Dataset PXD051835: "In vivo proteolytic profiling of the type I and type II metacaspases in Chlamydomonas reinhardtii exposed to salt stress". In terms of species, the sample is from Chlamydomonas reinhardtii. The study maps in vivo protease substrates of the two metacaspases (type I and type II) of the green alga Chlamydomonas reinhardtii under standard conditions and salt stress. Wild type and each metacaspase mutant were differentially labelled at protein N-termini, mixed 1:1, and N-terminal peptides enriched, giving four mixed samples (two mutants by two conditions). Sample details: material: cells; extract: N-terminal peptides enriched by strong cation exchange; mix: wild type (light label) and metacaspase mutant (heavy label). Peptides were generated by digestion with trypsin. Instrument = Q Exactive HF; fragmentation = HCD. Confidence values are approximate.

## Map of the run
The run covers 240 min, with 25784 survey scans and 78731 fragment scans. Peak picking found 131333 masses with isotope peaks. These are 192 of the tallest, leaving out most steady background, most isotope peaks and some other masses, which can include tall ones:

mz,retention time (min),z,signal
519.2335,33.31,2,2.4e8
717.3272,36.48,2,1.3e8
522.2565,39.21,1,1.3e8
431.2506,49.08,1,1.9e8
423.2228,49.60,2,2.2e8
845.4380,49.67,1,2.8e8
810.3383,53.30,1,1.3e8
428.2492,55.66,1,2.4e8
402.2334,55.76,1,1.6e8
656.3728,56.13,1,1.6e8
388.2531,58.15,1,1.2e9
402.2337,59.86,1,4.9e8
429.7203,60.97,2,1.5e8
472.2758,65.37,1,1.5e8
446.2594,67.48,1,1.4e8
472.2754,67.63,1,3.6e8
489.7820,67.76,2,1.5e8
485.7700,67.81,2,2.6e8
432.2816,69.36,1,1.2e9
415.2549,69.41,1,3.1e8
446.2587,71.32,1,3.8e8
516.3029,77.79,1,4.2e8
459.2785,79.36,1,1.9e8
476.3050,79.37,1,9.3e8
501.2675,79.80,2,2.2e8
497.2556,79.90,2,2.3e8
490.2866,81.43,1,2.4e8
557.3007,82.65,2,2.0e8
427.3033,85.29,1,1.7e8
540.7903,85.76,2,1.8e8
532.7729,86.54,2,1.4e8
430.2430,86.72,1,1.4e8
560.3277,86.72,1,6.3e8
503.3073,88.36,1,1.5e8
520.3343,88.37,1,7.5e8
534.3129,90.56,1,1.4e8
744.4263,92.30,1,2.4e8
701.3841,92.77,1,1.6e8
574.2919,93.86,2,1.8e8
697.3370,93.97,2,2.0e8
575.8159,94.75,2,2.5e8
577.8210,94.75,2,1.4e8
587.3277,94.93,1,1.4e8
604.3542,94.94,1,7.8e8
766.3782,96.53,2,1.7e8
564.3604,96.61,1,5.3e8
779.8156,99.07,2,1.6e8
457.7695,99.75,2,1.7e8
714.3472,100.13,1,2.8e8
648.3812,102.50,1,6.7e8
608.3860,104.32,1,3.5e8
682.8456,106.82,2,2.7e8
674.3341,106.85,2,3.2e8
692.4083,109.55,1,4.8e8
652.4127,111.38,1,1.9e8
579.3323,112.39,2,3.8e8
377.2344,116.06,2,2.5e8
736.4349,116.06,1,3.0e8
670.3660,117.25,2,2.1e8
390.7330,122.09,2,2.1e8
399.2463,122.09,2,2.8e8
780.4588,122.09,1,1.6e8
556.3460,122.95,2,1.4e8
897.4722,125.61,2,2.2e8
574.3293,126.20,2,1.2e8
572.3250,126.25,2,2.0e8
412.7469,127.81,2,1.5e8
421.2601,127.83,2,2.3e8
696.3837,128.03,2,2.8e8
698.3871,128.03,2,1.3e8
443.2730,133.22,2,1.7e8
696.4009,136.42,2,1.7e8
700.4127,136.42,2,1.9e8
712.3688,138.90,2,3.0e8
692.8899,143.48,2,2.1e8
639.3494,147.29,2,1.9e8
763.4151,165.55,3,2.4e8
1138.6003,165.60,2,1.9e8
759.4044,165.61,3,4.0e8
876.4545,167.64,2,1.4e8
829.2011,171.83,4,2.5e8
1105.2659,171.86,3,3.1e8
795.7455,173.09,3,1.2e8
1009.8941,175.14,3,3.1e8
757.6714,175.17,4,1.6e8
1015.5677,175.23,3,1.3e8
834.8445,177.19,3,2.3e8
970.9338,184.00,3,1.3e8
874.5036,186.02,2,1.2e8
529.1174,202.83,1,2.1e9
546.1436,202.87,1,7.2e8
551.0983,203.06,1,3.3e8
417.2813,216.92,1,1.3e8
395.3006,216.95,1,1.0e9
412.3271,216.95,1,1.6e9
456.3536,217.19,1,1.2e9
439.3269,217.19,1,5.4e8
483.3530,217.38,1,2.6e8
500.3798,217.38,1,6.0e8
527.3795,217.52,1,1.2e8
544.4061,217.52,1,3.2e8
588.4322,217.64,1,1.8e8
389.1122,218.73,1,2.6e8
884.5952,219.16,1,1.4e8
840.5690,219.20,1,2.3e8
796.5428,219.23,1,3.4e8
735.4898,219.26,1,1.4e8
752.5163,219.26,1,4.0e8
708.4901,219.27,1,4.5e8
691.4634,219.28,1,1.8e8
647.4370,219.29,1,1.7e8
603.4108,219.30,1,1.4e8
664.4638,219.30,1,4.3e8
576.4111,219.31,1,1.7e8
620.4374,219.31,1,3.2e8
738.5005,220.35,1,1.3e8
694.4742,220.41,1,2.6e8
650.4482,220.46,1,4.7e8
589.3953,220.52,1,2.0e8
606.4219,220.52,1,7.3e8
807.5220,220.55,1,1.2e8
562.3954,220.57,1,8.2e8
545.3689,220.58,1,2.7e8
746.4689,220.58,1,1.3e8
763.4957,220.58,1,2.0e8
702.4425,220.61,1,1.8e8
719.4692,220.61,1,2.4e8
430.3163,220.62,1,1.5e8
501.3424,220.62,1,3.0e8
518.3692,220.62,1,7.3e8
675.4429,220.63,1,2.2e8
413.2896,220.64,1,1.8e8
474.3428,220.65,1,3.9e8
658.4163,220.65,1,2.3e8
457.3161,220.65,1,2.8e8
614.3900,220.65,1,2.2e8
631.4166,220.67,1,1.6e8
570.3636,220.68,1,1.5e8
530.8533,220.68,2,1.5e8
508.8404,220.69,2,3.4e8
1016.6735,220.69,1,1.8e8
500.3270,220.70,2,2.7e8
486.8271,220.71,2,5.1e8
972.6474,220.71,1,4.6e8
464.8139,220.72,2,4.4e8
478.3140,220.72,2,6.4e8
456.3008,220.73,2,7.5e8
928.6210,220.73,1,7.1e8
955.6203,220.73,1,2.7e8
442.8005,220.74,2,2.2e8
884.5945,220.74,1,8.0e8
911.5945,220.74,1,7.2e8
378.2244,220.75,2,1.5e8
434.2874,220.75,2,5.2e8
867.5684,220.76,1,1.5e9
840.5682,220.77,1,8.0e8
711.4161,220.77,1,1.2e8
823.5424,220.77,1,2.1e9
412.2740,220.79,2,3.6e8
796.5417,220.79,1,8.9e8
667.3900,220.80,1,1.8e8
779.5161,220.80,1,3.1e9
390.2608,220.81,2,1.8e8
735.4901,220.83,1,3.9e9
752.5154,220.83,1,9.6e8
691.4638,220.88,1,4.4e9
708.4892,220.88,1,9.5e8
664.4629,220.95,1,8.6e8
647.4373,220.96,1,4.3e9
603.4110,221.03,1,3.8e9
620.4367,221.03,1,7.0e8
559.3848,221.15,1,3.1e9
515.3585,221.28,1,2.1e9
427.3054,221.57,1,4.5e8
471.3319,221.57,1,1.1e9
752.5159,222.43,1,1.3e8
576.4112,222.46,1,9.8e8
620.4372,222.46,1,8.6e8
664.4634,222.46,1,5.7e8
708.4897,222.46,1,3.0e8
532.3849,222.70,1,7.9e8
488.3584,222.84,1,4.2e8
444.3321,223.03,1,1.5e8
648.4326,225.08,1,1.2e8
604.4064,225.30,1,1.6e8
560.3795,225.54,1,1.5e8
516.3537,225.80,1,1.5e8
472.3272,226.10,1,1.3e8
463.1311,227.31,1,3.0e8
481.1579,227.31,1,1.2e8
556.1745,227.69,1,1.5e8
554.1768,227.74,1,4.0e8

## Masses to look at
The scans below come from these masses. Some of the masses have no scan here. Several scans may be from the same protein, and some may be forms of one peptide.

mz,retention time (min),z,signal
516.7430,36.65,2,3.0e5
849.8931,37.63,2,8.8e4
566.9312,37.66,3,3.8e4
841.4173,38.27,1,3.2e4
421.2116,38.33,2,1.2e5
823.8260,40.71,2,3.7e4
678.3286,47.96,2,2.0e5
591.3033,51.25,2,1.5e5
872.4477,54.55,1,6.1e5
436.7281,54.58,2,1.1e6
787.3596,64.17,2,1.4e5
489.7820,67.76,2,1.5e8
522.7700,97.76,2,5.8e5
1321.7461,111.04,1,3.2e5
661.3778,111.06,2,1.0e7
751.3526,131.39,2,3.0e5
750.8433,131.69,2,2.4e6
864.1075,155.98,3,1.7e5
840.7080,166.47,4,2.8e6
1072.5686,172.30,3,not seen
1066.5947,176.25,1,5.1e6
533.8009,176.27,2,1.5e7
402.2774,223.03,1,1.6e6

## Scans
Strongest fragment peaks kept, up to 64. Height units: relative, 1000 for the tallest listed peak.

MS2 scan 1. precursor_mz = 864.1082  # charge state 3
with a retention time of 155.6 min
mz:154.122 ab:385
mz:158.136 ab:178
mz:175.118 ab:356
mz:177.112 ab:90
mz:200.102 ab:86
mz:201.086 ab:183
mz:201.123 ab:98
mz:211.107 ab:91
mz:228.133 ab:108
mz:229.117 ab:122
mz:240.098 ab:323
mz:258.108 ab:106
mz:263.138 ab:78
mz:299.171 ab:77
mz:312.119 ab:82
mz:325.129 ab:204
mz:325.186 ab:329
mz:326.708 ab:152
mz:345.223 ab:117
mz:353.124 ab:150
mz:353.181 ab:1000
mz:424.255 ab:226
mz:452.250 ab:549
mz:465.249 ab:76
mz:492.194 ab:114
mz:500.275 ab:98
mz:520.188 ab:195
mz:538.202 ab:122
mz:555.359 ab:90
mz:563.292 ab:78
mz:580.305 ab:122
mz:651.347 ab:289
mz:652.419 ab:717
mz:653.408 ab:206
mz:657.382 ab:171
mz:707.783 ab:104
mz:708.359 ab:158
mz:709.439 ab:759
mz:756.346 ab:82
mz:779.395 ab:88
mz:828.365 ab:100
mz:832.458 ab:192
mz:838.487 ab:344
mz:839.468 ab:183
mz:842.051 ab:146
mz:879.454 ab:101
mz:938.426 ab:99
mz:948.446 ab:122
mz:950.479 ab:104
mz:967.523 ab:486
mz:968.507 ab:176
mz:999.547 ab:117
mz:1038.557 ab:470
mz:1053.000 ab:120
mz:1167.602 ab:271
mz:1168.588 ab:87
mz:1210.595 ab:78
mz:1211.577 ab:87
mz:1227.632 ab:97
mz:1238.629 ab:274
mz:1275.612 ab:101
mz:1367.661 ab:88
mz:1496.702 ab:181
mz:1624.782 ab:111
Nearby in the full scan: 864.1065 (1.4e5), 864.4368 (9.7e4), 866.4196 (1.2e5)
Top hit: QQLVQAGAGIQEEAEAEEGPPLGLR
Confidence: 99%
Other contenders: none close
Protein: non-specific serine/threonine protein kinase (CHLRE_12g549800v5, A0A2K3D697)
Interpreted peaks: 175.118 (y1), 200.102 (internal QA), 201.086 (internal EA), 228.133 (internal VQ), 240.098 (b2-NH3), 258.108 (internal QE), 299.171 (internal VQA), 326.708 (y6++), 345.223 (y3), 353.181 (b3-NH3), 452.250 (b4-NH3), 555.359 (y5), 580.305 (b5-NH3), 651.347 (b6-NH3), 652.419 (y6), 708.359 (b7-NH3), 709.439 (y7), 779.395 (b8-NH3), 838.487 (y8), 950.479 (y9-NH3), 967.523 (y9), 1038.557 (y10), 1053.000 (y21-NH3++), 1167.602 (y11), 1238.629 (y12), 1367.661 (y13), 1496.702 (y14), 1624.782 (y15)

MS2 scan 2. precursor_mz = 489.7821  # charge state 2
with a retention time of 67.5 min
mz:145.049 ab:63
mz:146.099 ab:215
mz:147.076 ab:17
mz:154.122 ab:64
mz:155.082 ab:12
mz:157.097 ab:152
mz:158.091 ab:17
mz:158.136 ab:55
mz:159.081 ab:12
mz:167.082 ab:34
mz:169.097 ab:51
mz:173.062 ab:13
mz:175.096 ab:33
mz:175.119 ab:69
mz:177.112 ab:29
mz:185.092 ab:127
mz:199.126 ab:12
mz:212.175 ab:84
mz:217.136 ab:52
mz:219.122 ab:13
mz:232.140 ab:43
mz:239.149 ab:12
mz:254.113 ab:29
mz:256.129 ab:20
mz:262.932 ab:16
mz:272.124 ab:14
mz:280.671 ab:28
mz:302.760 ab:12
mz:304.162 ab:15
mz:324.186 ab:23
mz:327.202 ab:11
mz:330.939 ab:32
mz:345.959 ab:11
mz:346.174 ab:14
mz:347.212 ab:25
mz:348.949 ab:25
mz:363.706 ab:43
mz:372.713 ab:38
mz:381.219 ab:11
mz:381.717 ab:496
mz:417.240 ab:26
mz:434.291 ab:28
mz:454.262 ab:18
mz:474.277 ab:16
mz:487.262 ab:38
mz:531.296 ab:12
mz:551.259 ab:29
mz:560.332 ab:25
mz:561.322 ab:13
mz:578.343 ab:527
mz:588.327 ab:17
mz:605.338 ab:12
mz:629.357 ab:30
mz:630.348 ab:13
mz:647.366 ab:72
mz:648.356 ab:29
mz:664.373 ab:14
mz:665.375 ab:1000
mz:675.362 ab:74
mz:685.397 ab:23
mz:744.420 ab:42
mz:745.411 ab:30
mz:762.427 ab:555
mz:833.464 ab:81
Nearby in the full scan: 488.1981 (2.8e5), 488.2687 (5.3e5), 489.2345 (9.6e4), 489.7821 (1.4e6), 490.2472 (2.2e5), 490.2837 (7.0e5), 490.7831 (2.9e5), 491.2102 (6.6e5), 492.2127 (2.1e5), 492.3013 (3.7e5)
Top hit: unknown

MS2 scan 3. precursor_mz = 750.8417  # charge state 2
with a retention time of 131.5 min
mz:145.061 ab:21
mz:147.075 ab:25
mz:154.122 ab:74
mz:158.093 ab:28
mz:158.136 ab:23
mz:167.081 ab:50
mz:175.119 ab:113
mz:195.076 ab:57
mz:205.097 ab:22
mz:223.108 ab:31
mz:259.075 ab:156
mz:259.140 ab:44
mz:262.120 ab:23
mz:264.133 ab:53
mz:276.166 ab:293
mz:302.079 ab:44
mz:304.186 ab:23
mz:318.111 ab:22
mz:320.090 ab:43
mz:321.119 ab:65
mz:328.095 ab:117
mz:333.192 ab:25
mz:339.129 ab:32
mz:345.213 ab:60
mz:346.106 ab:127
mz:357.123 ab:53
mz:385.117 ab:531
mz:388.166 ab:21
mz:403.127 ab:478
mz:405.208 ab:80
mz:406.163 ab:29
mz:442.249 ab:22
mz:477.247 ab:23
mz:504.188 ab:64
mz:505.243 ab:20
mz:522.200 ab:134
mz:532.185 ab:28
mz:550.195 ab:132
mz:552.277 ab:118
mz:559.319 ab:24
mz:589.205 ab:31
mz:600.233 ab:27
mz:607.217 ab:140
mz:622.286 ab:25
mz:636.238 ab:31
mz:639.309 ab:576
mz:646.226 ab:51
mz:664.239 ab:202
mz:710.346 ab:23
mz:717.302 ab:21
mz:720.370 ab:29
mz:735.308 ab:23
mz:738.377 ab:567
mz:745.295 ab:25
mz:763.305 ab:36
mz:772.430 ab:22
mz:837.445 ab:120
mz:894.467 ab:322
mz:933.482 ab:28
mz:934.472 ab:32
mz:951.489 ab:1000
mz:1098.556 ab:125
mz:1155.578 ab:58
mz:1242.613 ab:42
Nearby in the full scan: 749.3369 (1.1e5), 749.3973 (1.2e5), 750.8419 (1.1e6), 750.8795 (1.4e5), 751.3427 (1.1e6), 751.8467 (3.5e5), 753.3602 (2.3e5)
Top hit: [-17.0265]-QM[+15.9949]SGFGGVVSFETR
Confidence: 99%
Other contenders: none close
Protein: plant cystathionine gamma-synthase (CHLRE_03g144627v5, A8J355)
Interpreted peaks: 145.061 (internal SG), 158.093 (y1-NH3), 175.119 (y1), 195.076 (b2-CH4SO), 205.097 (internal GF), 259.075 (b2), 259.140 (y2-NH3), 262.120 (internal GFG), 276.166 (y2), 318.111 (a3), 328.095 (b3-H2O), 339.129 (b4-CH4SO), 346.106 (b3), 385.117 (b4-H2O), 403.127 (b4), 405.208 (y3), 522.200 (a5), 532.185 (b5-H2O), 550.195 (b5), 552.277 (y4), 589.205 (b6-H2O), 607.217 (b6), 622.286 (y5-NH3), 639.309 (y5), 646.226 (b7-H2O), 664.239 (b7), 720.370 (y6-H2O), 735.308 (a8), 738.377 (y6), 745.295 (b8-H2O), 763.305 (b8), 837.445 (y7), 894.467 (y8), 933.482 (y9-H2O), 951.489 (y9), 1098.556 (y10), 1155.578 (y11), 1242.613 (y12)

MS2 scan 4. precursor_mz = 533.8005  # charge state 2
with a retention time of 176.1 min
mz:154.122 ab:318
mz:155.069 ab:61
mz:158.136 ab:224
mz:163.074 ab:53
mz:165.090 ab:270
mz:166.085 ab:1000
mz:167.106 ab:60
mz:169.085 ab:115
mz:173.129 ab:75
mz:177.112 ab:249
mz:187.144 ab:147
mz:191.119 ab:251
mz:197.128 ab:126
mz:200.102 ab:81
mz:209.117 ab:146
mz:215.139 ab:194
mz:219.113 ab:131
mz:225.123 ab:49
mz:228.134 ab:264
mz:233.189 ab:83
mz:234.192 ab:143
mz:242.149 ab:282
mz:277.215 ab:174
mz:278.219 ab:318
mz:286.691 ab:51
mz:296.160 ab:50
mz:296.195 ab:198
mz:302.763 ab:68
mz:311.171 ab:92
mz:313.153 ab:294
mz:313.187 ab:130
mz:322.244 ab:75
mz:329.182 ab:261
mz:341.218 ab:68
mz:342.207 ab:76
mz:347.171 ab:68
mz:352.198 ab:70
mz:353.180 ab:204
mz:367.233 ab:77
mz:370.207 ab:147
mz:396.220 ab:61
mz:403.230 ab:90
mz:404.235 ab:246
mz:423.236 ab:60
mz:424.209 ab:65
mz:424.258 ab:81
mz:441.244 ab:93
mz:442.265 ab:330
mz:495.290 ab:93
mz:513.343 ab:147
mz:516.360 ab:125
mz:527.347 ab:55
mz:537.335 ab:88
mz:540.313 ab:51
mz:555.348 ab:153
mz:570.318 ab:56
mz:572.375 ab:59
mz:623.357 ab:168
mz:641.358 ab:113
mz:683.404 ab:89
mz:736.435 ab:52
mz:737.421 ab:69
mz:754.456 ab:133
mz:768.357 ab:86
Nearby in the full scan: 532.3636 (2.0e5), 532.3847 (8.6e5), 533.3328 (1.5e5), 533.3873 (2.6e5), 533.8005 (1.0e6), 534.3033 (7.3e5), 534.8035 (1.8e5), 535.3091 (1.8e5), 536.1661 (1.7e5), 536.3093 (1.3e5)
Top hit: ITVQLQAFF
Confidence: 99%
Other contenders: none close
Protein: Small ribosomal subunit protein eS19 (CHLRE_02g106600v5, A8I403)
Interpreted peaks: 166.085 (y1), 187.144 (a2), 197.128 (b2-H2O), 215.139 (b2), 296.195 (b3-H2O), 311.171 (internal TVQ-H2O), 313.153 (y2), 313.187 (internal LQA), 329.182 (internal TVQ), 341.218 (internal VQL), 347.171 (internal QAF), 370.207 (internal QLQ), 424.258 (b4-H2O), 441.244 (internal QLQA), 442.265 (b4), 537.335 (b5-H2O), 555.348 (b5), 683.404 (b6), 736.435 (b7-H2O), 737.421 (b7-NH3)

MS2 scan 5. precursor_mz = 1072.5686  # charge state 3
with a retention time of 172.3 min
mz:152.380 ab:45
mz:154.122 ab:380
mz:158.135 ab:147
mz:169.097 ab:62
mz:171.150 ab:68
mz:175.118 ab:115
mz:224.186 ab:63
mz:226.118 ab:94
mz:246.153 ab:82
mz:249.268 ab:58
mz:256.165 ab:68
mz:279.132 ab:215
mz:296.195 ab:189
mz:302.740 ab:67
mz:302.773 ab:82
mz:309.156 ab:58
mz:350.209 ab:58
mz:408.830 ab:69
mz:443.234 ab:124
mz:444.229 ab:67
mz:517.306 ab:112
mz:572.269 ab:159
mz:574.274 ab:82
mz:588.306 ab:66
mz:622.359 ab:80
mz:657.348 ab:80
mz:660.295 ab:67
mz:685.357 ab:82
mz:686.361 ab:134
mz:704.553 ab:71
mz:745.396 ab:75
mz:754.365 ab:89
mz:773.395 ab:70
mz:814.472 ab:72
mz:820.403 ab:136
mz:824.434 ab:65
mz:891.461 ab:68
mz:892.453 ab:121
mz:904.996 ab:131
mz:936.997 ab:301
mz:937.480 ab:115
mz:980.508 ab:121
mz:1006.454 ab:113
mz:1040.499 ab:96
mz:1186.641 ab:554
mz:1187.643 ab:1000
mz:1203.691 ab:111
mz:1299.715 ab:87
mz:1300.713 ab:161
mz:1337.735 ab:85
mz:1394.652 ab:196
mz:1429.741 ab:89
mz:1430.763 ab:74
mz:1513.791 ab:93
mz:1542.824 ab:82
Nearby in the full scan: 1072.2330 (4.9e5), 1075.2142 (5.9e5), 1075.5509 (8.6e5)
Top hit: not identified

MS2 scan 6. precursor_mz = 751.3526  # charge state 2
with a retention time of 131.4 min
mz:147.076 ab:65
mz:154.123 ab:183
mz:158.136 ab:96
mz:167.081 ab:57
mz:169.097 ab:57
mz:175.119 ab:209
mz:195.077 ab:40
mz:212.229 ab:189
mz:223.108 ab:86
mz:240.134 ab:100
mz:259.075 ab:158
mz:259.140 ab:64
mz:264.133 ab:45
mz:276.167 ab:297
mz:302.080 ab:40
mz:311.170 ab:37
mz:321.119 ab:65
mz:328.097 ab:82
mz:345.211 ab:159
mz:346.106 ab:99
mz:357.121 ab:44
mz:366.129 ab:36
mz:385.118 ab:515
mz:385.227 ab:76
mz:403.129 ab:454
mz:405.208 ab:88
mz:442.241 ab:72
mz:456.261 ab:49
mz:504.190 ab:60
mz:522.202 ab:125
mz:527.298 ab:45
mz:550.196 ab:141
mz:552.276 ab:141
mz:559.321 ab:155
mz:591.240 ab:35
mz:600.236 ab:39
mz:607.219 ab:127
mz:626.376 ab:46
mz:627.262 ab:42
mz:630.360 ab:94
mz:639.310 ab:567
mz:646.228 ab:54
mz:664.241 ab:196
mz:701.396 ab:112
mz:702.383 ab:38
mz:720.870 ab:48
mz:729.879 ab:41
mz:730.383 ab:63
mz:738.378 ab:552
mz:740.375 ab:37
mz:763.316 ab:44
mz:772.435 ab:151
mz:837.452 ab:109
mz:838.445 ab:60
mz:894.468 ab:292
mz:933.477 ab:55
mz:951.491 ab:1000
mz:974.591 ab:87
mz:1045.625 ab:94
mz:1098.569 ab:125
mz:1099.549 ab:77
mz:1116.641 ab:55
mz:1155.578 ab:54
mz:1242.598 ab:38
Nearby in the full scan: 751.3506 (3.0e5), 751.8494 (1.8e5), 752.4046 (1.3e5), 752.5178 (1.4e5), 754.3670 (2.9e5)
Compared with scan 3, this peptide measures about 1.02 Da heavier. Recurring here: scan 3's y3, y4, y5, y6, y7, y8, y9 and y11.
Top hit: QMSGFGGVVSFETR
Confidence: 99%
Other contenders: none close
Protein: plant cystathionine gamma-synthase (CHLRE_03g144627v5, A8J355)
Interpreted peaks: 175.119 (y1), 259.140 (y2-NH3), 276.167 (y2), 405.208 (y3), 552.276 (y4), 639.310 (y5), 738.378 (y6), 837.452 (y7), 894.468 (y8), 933.477 (y9-H2O), 951.491 (y9), 1155.578 (y11)

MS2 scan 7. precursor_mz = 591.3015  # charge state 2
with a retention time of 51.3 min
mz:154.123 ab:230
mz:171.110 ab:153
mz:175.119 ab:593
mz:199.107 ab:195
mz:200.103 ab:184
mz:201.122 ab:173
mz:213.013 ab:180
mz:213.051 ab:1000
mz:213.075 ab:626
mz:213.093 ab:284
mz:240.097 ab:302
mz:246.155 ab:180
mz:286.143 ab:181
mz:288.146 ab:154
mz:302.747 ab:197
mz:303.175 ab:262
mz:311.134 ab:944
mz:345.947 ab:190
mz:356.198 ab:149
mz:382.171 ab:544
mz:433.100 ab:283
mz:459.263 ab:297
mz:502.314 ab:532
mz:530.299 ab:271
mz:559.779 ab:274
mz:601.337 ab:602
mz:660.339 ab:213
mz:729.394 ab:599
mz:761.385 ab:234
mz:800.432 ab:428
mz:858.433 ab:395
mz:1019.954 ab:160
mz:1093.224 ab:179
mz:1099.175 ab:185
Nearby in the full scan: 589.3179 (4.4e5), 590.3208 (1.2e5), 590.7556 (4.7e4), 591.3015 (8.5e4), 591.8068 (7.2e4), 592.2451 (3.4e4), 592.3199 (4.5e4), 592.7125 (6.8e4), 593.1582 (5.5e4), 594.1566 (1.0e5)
Top hit: [-17.0265]-QQAAAQAAGVGAR
Confidence: 99%
Other contenders: none close
Protein: RBR-type E3 ubiquitin transferase (CHLRE_05g238374v5, A0A2K3DT04)
Interpreted peaks: 175.119 (y1), 200.103 (internal QA), 240.097 (b2), 246.155 (y2), 303.175 (y3), 311.134 (b3), 382.171 (b4), 459.263 (y5), 530.299 (y6), 601.337 (y7), 729.394 (y8), 800.432 (y9)

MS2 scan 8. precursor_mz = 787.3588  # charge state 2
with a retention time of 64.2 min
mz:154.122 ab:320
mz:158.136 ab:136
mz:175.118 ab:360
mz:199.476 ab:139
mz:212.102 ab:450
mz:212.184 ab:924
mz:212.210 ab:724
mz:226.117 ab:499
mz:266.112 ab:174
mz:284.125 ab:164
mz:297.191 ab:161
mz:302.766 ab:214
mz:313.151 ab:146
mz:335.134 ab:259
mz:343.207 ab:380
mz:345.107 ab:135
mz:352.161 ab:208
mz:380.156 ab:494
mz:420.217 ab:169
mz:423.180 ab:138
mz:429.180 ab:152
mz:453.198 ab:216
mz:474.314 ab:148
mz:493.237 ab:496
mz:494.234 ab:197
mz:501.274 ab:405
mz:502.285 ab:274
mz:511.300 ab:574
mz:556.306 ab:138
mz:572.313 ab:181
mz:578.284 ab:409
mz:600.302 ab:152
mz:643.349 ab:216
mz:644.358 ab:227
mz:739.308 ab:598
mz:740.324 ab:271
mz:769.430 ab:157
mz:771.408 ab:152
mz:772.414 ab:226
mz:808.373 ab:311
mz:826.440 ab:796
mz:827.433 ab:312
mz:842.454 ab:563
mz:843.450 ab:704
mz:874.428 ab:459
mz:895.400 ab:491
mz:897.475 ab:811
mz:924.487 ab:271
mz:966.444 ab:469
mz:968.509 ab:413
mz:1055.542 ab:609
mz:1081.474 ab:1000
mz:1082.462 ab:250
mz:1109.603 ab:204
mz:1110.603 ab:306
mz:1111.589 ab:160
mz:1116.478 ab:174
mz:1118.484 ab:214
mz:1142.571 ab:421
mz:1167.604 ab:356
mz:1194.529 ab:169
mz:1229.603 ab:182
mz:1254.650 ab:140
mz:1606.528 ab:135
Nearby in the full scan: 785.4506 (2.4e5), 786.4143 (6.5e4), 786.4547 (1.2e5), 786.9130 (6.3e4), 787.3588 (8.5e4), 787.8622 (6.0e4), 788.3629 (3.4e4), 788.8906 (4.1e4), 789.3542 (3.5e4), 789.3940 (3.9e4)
Top hit: [-17.0265]-QGPNLDASTEGTSSAR
Confidence: 99%
Other contenders: none close
Protein: Ion transport domain-containing protein (CHLRE_07g330400v5, A0A2K3DJW6)
Interpreted peaks: 175.118 (y1), 266.112 (b3), 352.161 (a4), 380.156 (b4), 420.217 (y4), 493.237 (b5), 578.284 (y6), 808.373 (y8), 895.400 (y9), 966.444 (y10), 1081.474 (y11)

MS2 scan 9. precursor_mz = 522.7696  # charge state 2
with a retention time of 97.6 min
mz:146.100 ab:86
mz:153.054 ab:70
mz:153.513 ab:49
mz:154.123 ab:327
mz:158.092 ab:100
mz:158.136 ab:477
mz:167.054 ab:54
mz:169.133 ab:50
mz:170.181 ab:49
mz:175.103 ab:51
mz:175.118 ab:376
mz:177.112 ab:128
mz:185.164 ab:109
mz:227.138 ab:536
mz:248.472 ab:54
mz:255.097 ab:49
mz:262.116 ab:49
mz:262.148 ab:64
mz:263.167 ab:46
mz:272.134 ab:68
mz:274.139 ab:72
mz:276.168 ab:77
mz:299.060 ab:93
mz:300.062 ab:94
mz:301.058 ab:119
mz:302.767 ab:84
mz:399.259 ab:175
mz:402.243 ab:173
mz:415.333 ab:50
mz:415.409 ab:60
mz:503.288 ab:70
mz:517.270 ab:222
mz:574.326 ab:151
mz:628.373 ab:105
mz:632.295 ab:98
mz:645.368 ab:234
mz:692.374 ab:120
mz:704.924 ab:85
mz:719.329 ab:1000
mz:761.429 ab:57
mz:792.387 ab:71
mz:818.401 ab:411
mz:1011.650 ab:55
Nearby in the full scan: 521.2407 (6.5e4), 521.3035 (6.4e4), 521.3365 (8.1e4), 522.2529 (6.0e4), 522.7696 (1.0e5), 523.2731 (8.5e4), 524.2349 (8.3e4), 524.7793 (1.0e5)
Top hit: [+42.0106]-ALVSDDLNR
Confidence: 99%
Other contenders: none close
Protein: Uncharacterized protein (CHLRE_16g674600v5, A0A2K3CVH4)
Interpreted peaks: 158.092 (y1-NH3), 175.118 (y1), 227.138 (b2), 272.134 (y2-NH3), 402.243 (y3), 517.270 (y4), 632.295 (y5), 719.329 (y6), 818.401 (y7)

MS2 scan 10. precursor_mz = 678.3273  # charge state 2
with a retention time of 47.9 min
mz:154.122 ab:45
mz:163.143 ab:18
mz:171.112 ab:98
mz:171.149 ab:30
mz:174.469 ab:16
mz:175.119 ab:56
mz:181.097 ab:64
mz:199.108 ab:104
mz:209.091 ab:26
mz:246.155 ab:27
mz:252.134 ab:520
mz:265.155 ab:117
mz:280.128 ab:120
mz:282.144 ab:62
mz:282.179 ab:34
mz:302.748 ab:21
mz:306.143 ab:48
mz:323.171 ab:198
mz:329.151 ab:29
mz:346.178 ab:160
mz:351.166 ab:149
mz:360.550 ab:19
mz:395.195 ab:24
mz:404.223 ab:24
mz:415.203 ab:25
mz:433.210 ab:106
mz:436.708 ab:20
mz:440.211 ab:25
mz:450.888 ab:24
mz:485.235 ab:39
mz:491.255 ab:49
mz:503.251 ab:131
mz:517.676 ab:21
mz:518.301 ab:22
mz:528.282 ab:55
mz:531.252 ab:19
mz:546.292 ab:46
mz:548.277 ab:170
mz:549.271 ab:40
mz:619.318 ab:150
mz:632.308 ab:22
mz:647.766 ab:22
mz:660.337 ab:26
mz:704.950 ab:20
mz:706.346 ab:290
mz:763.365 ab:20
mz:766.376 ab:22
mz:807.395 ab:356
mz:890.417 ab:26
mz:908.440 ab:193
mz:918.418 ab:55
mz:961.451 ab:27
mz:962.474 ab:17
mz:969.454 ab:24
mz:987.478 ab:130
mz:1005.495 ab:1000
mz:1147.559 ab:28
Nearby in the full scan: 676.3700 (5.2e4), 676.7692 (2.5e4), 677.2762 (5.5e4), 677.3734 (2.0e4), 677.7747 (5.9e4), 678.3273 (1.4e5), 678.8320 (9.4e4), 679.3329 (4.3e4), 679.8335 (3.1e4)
Top hit: [-17.0265]-QPAAPTTSAGSSAAR
Confidence: 99%
Other contenders: none close
Protein: Uncharacterized protein (CHLRE_13g565150v5, A0A2K3CZ71)
Interpreted peaks: 171.112 (internal PT-CO), 175.119 (y1), 181.097 (a2), 199.108 (internal PT), 209.091 (b2), 246.155 (y2), 252.134 (a3), 280.128 (b3), 323.171 (a4), 351.166 (b4), 395.195 (y9-H2O++), 404.223 (y4), 491.255 (y5), 503.251 (y11++), 531.252 (b6-H2O), 548.277 (y6), 549.271 (b6), 619.318 (y7), 632.308 (b7-H2O), 706.346 (y8), 807.395 (y9), 890.417 (y10-H2O), 908.440 (y10), 987.478 (y11-H2O), 1005.495 (y11), 1147.559 (y13)

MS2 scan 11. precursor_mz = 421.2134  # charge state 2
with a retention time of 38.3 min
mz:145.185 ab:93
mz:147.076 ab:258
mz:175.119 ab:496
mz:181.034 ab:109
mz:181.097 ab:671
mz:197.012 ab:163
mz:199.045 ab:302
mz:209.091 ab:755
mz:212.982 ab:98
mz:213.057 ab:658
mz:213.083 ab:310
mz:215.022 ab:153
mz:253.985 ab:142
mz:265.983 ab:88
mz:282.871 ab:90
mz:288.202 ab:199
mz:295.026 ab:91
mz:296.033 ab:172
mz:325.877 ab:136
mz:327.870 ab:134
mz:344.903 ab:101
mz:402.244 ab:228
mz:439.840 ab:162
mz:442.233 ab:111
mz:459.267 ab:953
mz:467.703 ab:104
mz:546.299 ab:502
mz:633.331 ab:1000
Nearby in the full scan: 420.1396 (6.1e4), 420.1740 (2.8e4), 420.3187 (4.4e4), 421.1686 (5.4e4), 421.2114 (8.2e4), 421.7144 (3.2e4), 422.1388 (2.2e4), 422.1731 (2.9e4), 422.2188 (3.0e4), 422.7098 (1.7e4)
Top hit: [-17.0265]-QPSSGNLR
Confidence: 99%
Other contenders: none close
Protein: Uncharacterized protein (CHLRE_06g275250v5, A0A2K3DNL9)
Interpreted peaks: 175.119 (y1), 181.097 (a2), 209.091 (b2), 288.202 (y2), 402.244 (y3), 459.267 (y4), 546.299 (y5), 633.331 (y6)

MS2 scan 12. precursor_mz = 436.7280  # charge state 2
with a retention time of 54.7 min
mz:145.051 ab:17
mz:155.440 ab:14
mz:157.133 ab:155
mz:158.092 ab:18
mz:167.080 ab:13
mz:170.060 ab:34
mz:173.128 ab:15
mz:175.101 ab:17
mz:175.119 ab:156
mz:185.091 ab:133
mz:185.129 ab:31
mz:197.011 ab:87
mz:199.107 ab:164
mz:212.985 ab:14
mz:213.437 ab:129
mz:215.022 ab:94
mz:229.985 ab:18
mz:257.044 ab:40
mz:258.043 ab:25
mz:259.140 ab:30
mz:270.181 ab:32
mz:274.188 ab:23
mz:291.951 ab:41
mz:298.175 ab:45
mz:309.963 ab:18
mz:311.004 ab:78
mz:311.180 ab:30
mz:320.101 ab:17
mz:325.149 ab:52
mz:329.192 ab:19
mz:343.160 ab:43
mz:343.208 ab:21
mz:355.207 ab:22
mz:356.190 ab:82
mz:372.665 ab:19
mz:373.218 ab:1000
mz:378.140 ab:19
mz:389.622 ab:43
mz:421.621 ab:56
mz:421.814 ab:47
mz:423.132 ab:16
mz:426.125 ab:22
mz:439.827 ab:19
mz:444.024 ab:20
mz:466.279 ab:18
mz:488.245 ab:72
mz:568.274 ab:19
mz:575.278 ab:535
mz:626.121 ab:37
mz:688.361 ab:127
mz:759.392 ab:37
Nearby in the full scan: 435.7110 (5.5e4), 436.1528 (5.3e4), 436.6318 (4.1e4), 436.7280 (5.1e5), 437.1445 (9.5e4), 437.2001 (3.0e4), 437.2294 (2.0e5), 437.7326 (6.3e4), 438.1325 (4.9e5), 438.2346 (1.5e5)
Top hit: [+42.0106]-AAISDPTR
Confidence: 99%
Other contenders: none close
Protein: Importin N-terminal domain-containing protein (CHLRE_10g420250v5, A0A2K3D941)
Interpreted peaks: 157.133 (internal AI-CO), 158.092 (y1-NH3), 167.080 (b2-H2O), 175.119 (y1), 185.091 (b2), 185.129 (internal AI), 199.107 (internal PT), 259.140 (y2-NH3), 270.181 (a3), 298.175 (b3), 355.207 (y3-H2O), 356.190 (y3-NH3), 373.218 (y3), 488.245 (y4), 575.278 (y5), 688.361 (y6), 759.392 (y7)

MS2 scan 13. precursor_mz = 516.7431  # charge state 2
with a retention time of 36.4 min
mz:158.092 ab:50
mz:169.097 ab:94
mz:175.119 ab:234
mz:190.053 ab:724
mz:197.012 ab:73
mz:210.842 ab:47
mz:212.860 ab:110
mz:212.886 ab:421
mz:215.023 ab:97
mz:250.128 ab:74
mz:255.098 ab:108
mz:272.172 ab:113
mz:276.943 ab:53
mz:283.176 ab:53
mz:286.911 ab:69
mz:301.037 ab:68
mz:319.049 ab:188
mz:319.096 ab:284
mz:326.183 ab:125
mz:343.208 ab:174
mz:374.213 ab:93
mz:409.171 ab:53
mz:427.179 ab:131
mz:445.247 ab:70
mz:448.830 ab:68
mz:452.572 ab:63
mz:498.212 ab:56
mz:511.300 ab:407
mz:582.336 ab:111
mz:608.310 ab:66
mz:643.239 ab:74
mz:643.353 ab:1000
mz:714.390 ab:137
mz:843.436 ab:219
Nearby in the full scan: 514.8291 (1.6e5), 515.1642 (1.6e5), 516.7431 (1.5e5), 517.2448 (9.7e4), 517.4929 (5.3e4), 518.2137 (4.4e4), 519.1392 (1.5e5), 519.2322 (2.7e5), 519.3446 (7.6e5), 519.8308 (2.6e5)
Top hit: [+42.0106]-M[+15.9949]EAPTAAAGR
Confidence: 99%
Other contenders: none close
Protein: Uncharacterized protein (CHLRE_06g261800v5, A0A2K3DMS7)
Interpreted peaks: 158.092 (y1-NH3), 169.097 (internal AP), 175.119 (y1), 190.053 (b1), 255.098 (b2-CH4SO), 319.096 (b2), 374.213 (y4), 445.247 (y5), 643.353 (y7), 714.390 (y8), 843.436 (y9)

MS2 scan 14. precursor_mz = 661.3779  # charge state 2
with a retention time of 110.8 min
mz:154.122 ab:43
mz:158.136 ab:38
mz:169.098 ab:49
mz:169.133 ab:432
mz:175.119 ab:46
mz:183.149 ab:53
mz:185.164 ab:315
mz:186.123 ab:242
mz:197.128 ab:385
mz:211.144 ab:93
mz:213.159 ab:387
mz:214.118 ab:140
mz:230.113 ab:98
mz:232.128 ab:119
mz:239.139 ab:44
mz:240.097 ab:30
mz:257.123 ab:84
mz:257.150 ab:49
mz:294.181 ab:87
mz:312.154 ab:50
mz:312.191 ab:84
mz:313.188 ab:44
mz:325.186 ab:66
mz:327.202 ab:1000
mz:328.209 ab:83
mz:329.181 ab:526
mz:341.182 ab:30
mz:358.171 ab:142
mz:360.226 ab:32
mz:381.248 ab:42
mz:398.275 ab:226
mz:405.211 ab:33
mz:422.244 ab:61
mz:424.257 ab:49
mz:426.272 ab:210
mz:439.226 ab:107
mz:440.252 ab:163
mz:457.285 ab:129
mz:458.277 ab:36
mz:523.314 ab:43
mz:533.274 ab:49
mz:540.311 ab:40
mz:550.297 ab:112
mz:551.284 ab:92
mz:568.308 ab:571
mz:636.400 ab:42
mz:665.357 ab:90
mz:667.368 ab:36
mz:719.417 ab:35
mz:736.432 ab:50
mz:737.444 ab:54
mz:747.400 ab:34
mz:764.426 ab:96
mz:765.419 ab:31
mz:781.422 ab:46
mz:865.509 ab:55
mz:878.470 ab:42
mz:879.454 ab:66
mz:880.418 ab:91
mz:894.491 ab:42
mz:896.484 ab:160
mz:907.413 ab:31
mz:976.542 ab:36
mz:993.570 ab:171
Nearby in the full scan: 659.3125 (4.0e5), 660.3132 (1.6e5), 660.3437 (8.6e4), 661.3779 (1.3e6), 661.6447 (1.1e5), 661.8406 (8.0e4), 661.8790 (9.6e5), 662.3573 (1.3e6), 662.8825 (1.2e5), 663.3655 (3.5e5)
Top hit: LVNVPLTQQPVN
Confidence: 99%
Other contenders: none close
Protein: Uncharacterized protein (CHLRE_06g278221v5, A0A2K3DP79)
Interpreted peaks: 169.133 (internal VP-CO), 183.149 (internal PL-CO), 185.164 (a2), 197.128 (internal VP), 211.144 (internal PL), 213.159 (b2), 214.118 (y2-H2O), 230.113 (internal TQ), 232.128 (y2), 257.123 (internal QQ), 294.181 (internal PLT-H2O), 312.154 (y3-NH3), 312.191 (internal PLT), 313.188 (internal VNV), 325.186 (internal QPV), 327.202 (b3), 329.181 (y3), 358.171 (internal TQQ), 398.275 (a4), 424.257 (internal NVPL), 426.272 (b4), 439.226 (y4-H2O), 440.252 (internal PLTQ), 523.314 (b5), 568.308 (internal PLTQQ), 636.400 (b6), 665.357 (internal PLTQQP), 737.444 (b7), 781.422 (y7-H2O), 865.509 (b8), 878.470 (y8-H2O), 879.454 (y8-NH3), 896.484 (y8), 976.542 (b9-NH3), 993.570 (b9)

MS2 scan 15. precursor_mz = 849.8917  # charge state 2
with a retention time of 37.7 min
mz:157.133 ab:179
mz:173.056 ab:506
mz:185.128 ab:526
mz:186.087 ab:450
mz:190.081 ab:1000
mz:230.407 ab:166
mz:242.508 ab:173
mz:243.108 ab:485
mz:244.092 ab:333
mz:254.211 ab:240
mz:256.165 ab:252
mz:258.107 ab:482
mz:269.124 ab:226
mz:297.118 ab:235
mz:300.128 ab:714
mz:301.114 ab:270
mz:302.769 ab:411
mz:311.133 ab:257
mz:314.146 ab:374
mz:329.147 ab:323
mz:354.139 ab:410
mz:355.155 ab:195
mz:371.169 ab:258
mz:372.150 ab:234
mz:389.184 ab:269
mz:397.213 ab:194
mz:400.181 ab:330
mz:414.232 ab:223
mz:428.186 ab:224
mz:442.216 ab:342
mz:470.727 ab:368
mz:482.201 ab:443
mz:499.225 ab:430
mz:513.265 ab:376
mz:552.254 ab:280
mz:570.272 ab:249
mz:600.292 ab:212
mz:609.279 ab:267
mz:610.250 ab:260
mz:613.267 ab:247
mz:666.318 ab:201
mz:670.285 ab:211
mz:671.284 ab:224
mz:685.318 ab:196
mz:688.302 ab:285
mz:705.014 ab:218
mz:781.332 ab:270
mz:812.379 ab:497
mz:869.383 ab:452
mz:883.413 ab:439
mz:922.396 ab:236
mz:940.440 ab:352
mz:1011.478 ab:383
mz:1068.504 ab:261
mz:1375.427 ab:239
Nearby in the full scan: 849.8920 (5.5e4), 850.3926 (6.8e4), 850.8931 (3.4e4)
Top hit: LAADAAGGGQAGAGGGQAGANG
Confidence: 90%
Other contenders: none close
Protein: Smr domain-containing protein (CHLRE_06g287176v5, A0A2K3DQ67)
Interpreted peaks: 157.133 (a2), 173.056 (y2-NH3), 185.128 (b2), 186.087 (internal AGG), 190.081 (y2), 243.108 (y3-H2O), 244.092 (y3-NH3), 256.165 (b3), 258.107 (internal AAD), 300.128 (y4-H2O), 301.114 (y4-NH3), 314.146 (internal GGQA), 372.150 (y5-NH3), 389.184 (y5), 513.265 (b6), 666.318 (b9-H2O), 671.284 (y9-NH3), 688.302 (y9), 812.379 (b10), 883.413 (b11), 940.440 (b12), 1011.478 (b13), 1068.504 (b14)

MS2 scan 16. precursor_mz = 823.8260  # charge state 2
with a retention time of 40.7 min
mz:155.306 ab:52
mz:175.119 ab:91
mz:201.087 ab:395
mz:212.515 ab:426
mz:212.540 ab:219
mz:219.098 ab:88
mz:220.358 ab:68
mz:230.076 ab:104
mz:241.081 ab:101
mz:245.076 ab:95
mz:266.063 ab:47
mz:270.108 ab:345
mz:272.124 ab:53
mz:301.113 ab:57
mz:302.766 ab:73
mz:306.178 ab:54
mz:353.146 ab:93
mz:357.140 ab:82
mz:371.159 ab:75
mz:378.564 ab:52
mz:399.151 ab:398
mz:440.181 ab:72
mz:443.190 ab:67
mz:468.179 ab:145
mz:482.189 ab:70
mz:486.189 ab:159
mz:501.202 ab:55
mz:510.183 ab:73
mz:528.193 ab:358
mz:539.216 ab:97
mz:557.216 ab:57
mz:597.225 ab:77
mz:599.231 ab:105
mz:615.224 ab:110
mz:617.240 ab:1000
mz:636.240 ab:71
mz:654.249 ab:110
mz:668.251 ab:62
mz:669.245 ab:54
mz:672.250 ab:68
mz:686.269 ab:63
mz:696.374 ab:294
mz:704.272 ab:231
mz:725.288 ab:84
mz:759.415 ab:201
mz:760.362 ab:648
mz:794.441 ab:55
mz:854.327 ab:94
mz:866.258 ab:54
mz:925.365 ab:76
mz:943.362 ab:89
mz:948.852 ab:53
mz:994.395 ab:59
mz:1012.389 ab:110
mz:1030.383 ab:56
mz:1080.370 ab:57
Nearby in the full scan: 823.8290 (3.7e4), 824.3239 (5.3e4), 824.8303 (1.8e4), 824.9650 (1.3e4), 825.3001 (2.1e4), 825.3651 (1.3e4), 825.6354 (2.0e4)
Top hit: DGGAGGAGEAEASPGDEEA
Confidence: 90%
Other contenders: none close
Protein: EF-hand domain-containing protein (CHLRE_07g347050v5, A0A2K3DL29)
Interpreted peaks: 201.087 (y2-H2O), 219.098 (y2), 230.076 (b3), 270.108 (internal PGD), 272.124 (internal AEA), 301.113 (b4), 357.140 (internal SPGD), 399.151 (internal PGDE), 468.179 (b7-H2O), 486.189 (b7), 528.193 (internal PGDEE), 599.231 (y6-H2O), 617.240 (y6), 654.249 (b9-H2O), 672.250 (b9), 686.269 (y7-H2O), 704.272 (y7), 725.288 (b10-H2O), 854.327 (b11-H2O), 925.365 (b12-H2O), 943.362 (b12), 1012.389 (b13-H2O)

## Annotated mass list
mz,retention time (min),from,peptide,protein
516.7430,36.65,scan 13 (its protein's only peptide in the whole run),[+42.0106]-M[+15.9949]EAPTAAAGR,Uncharacterized protein (A0A2K3DMS7) (rests on one peptide)
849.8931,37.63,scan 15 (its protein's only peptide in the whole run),LAADAAGGGQAGAGGGQAGANG,Smr domain-containing protein (A0A2K3DQ67) (rests on one peptide)
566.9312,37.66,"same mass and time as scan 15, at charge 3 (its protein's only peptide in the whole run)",LAADAAGGGQAGAGGGQAGANG,Smr domain-containing protein (A0A2K3DQ67) (rests on one peptide)
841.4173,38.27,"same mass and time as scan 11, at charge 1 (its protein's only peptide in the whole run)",[-17.0265]-QPSSGNLR,Uncharacterized protein (A0A2K3DNL9) (rests on one peptide)
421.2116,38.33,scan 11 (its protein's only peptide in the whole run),[-17.0265]-QPSSGNLR,Uncharacterized protein (A0A2K3DNL9) (rests on one peptide)
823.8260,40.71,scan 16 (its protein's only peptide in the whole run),DGGAGGAGEAEASPGDEEA,EF-hand domain-containing protein (A0A2K3DL29) (rests on one peptide)
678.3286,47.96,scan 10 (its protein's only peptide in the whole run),[-17.0265]-QPAAPTTSAGSSAAR,Uncharacterized protein (A0A2K3CZ71) (rests on one peptide)
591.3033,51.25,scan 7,[-17.0265]-QQAAAQAAGVGAR,RBR-type E3 ubiquitin transferase (A0A2K3DT04)
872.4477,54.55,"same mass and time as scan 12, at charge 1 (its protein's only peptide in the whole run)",[+42.0106]-AAISDPTR,Importin N-terminal domain-containing protein (A0A2K3D941) (rests on one peptide)
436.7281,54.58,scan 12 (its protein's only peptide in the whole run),[+42.0106]-AAISDPTR,Importin N-terminal domain-containing protein (A0A2K3D941) (rests on one peptide)
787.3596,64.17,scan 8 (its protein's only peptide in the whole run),[-17.0265]-QGPNLDASTEGTSSAR,Ion transport domain-containing protein (A0A2K3DJW6) (rests on one peptide)
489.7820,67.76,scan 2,unknown,-
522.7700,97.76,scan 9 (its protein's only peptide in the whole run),[+42.0106]-ALVSDDLNR,Uncharacterized protein (A0A2K3CVH4) (rests on one peptide)
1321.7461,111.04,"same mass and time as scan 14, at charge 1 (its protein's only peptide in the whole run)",LVNVPLTQQPVN,Uncharacterized protein (A0A2K3DP79) (rests on one peptide)
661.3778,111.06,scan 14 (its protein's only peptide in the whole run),LVNVPLTQQPVN,Uncharacterized protein (A0A2K3DP79) (rests on one peptide)
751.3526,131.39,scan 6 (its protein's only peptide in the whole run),QMSGFGGVVSFETR,plant cystathionine gamma-synthase (A8J355) (rests on one peptide)
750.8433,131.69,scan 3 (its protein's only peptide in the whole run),[-17.0265]-QM[+15.9949]SGFGGVVSFETR,plant cystathionine gamma-synthase (A8J355) (rests on one peptide)
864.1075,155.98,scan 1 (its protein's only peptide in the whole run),QQLVQAGAGIQEEAEAEEGPPLGLR,non-specific serine/threonine protein kinase (A0A2K3D697) (rests on one peptide)
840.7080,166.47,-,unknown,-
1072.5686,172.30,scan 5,unknown,-
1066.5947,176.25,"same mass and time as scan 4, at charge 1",ITVQLQAFF,Small ribosomal subunit protein eS19 (A8I403)
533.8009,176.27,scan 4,ITVQLQAFF,Small ribosomal subunit protein eS19 (A8I403)
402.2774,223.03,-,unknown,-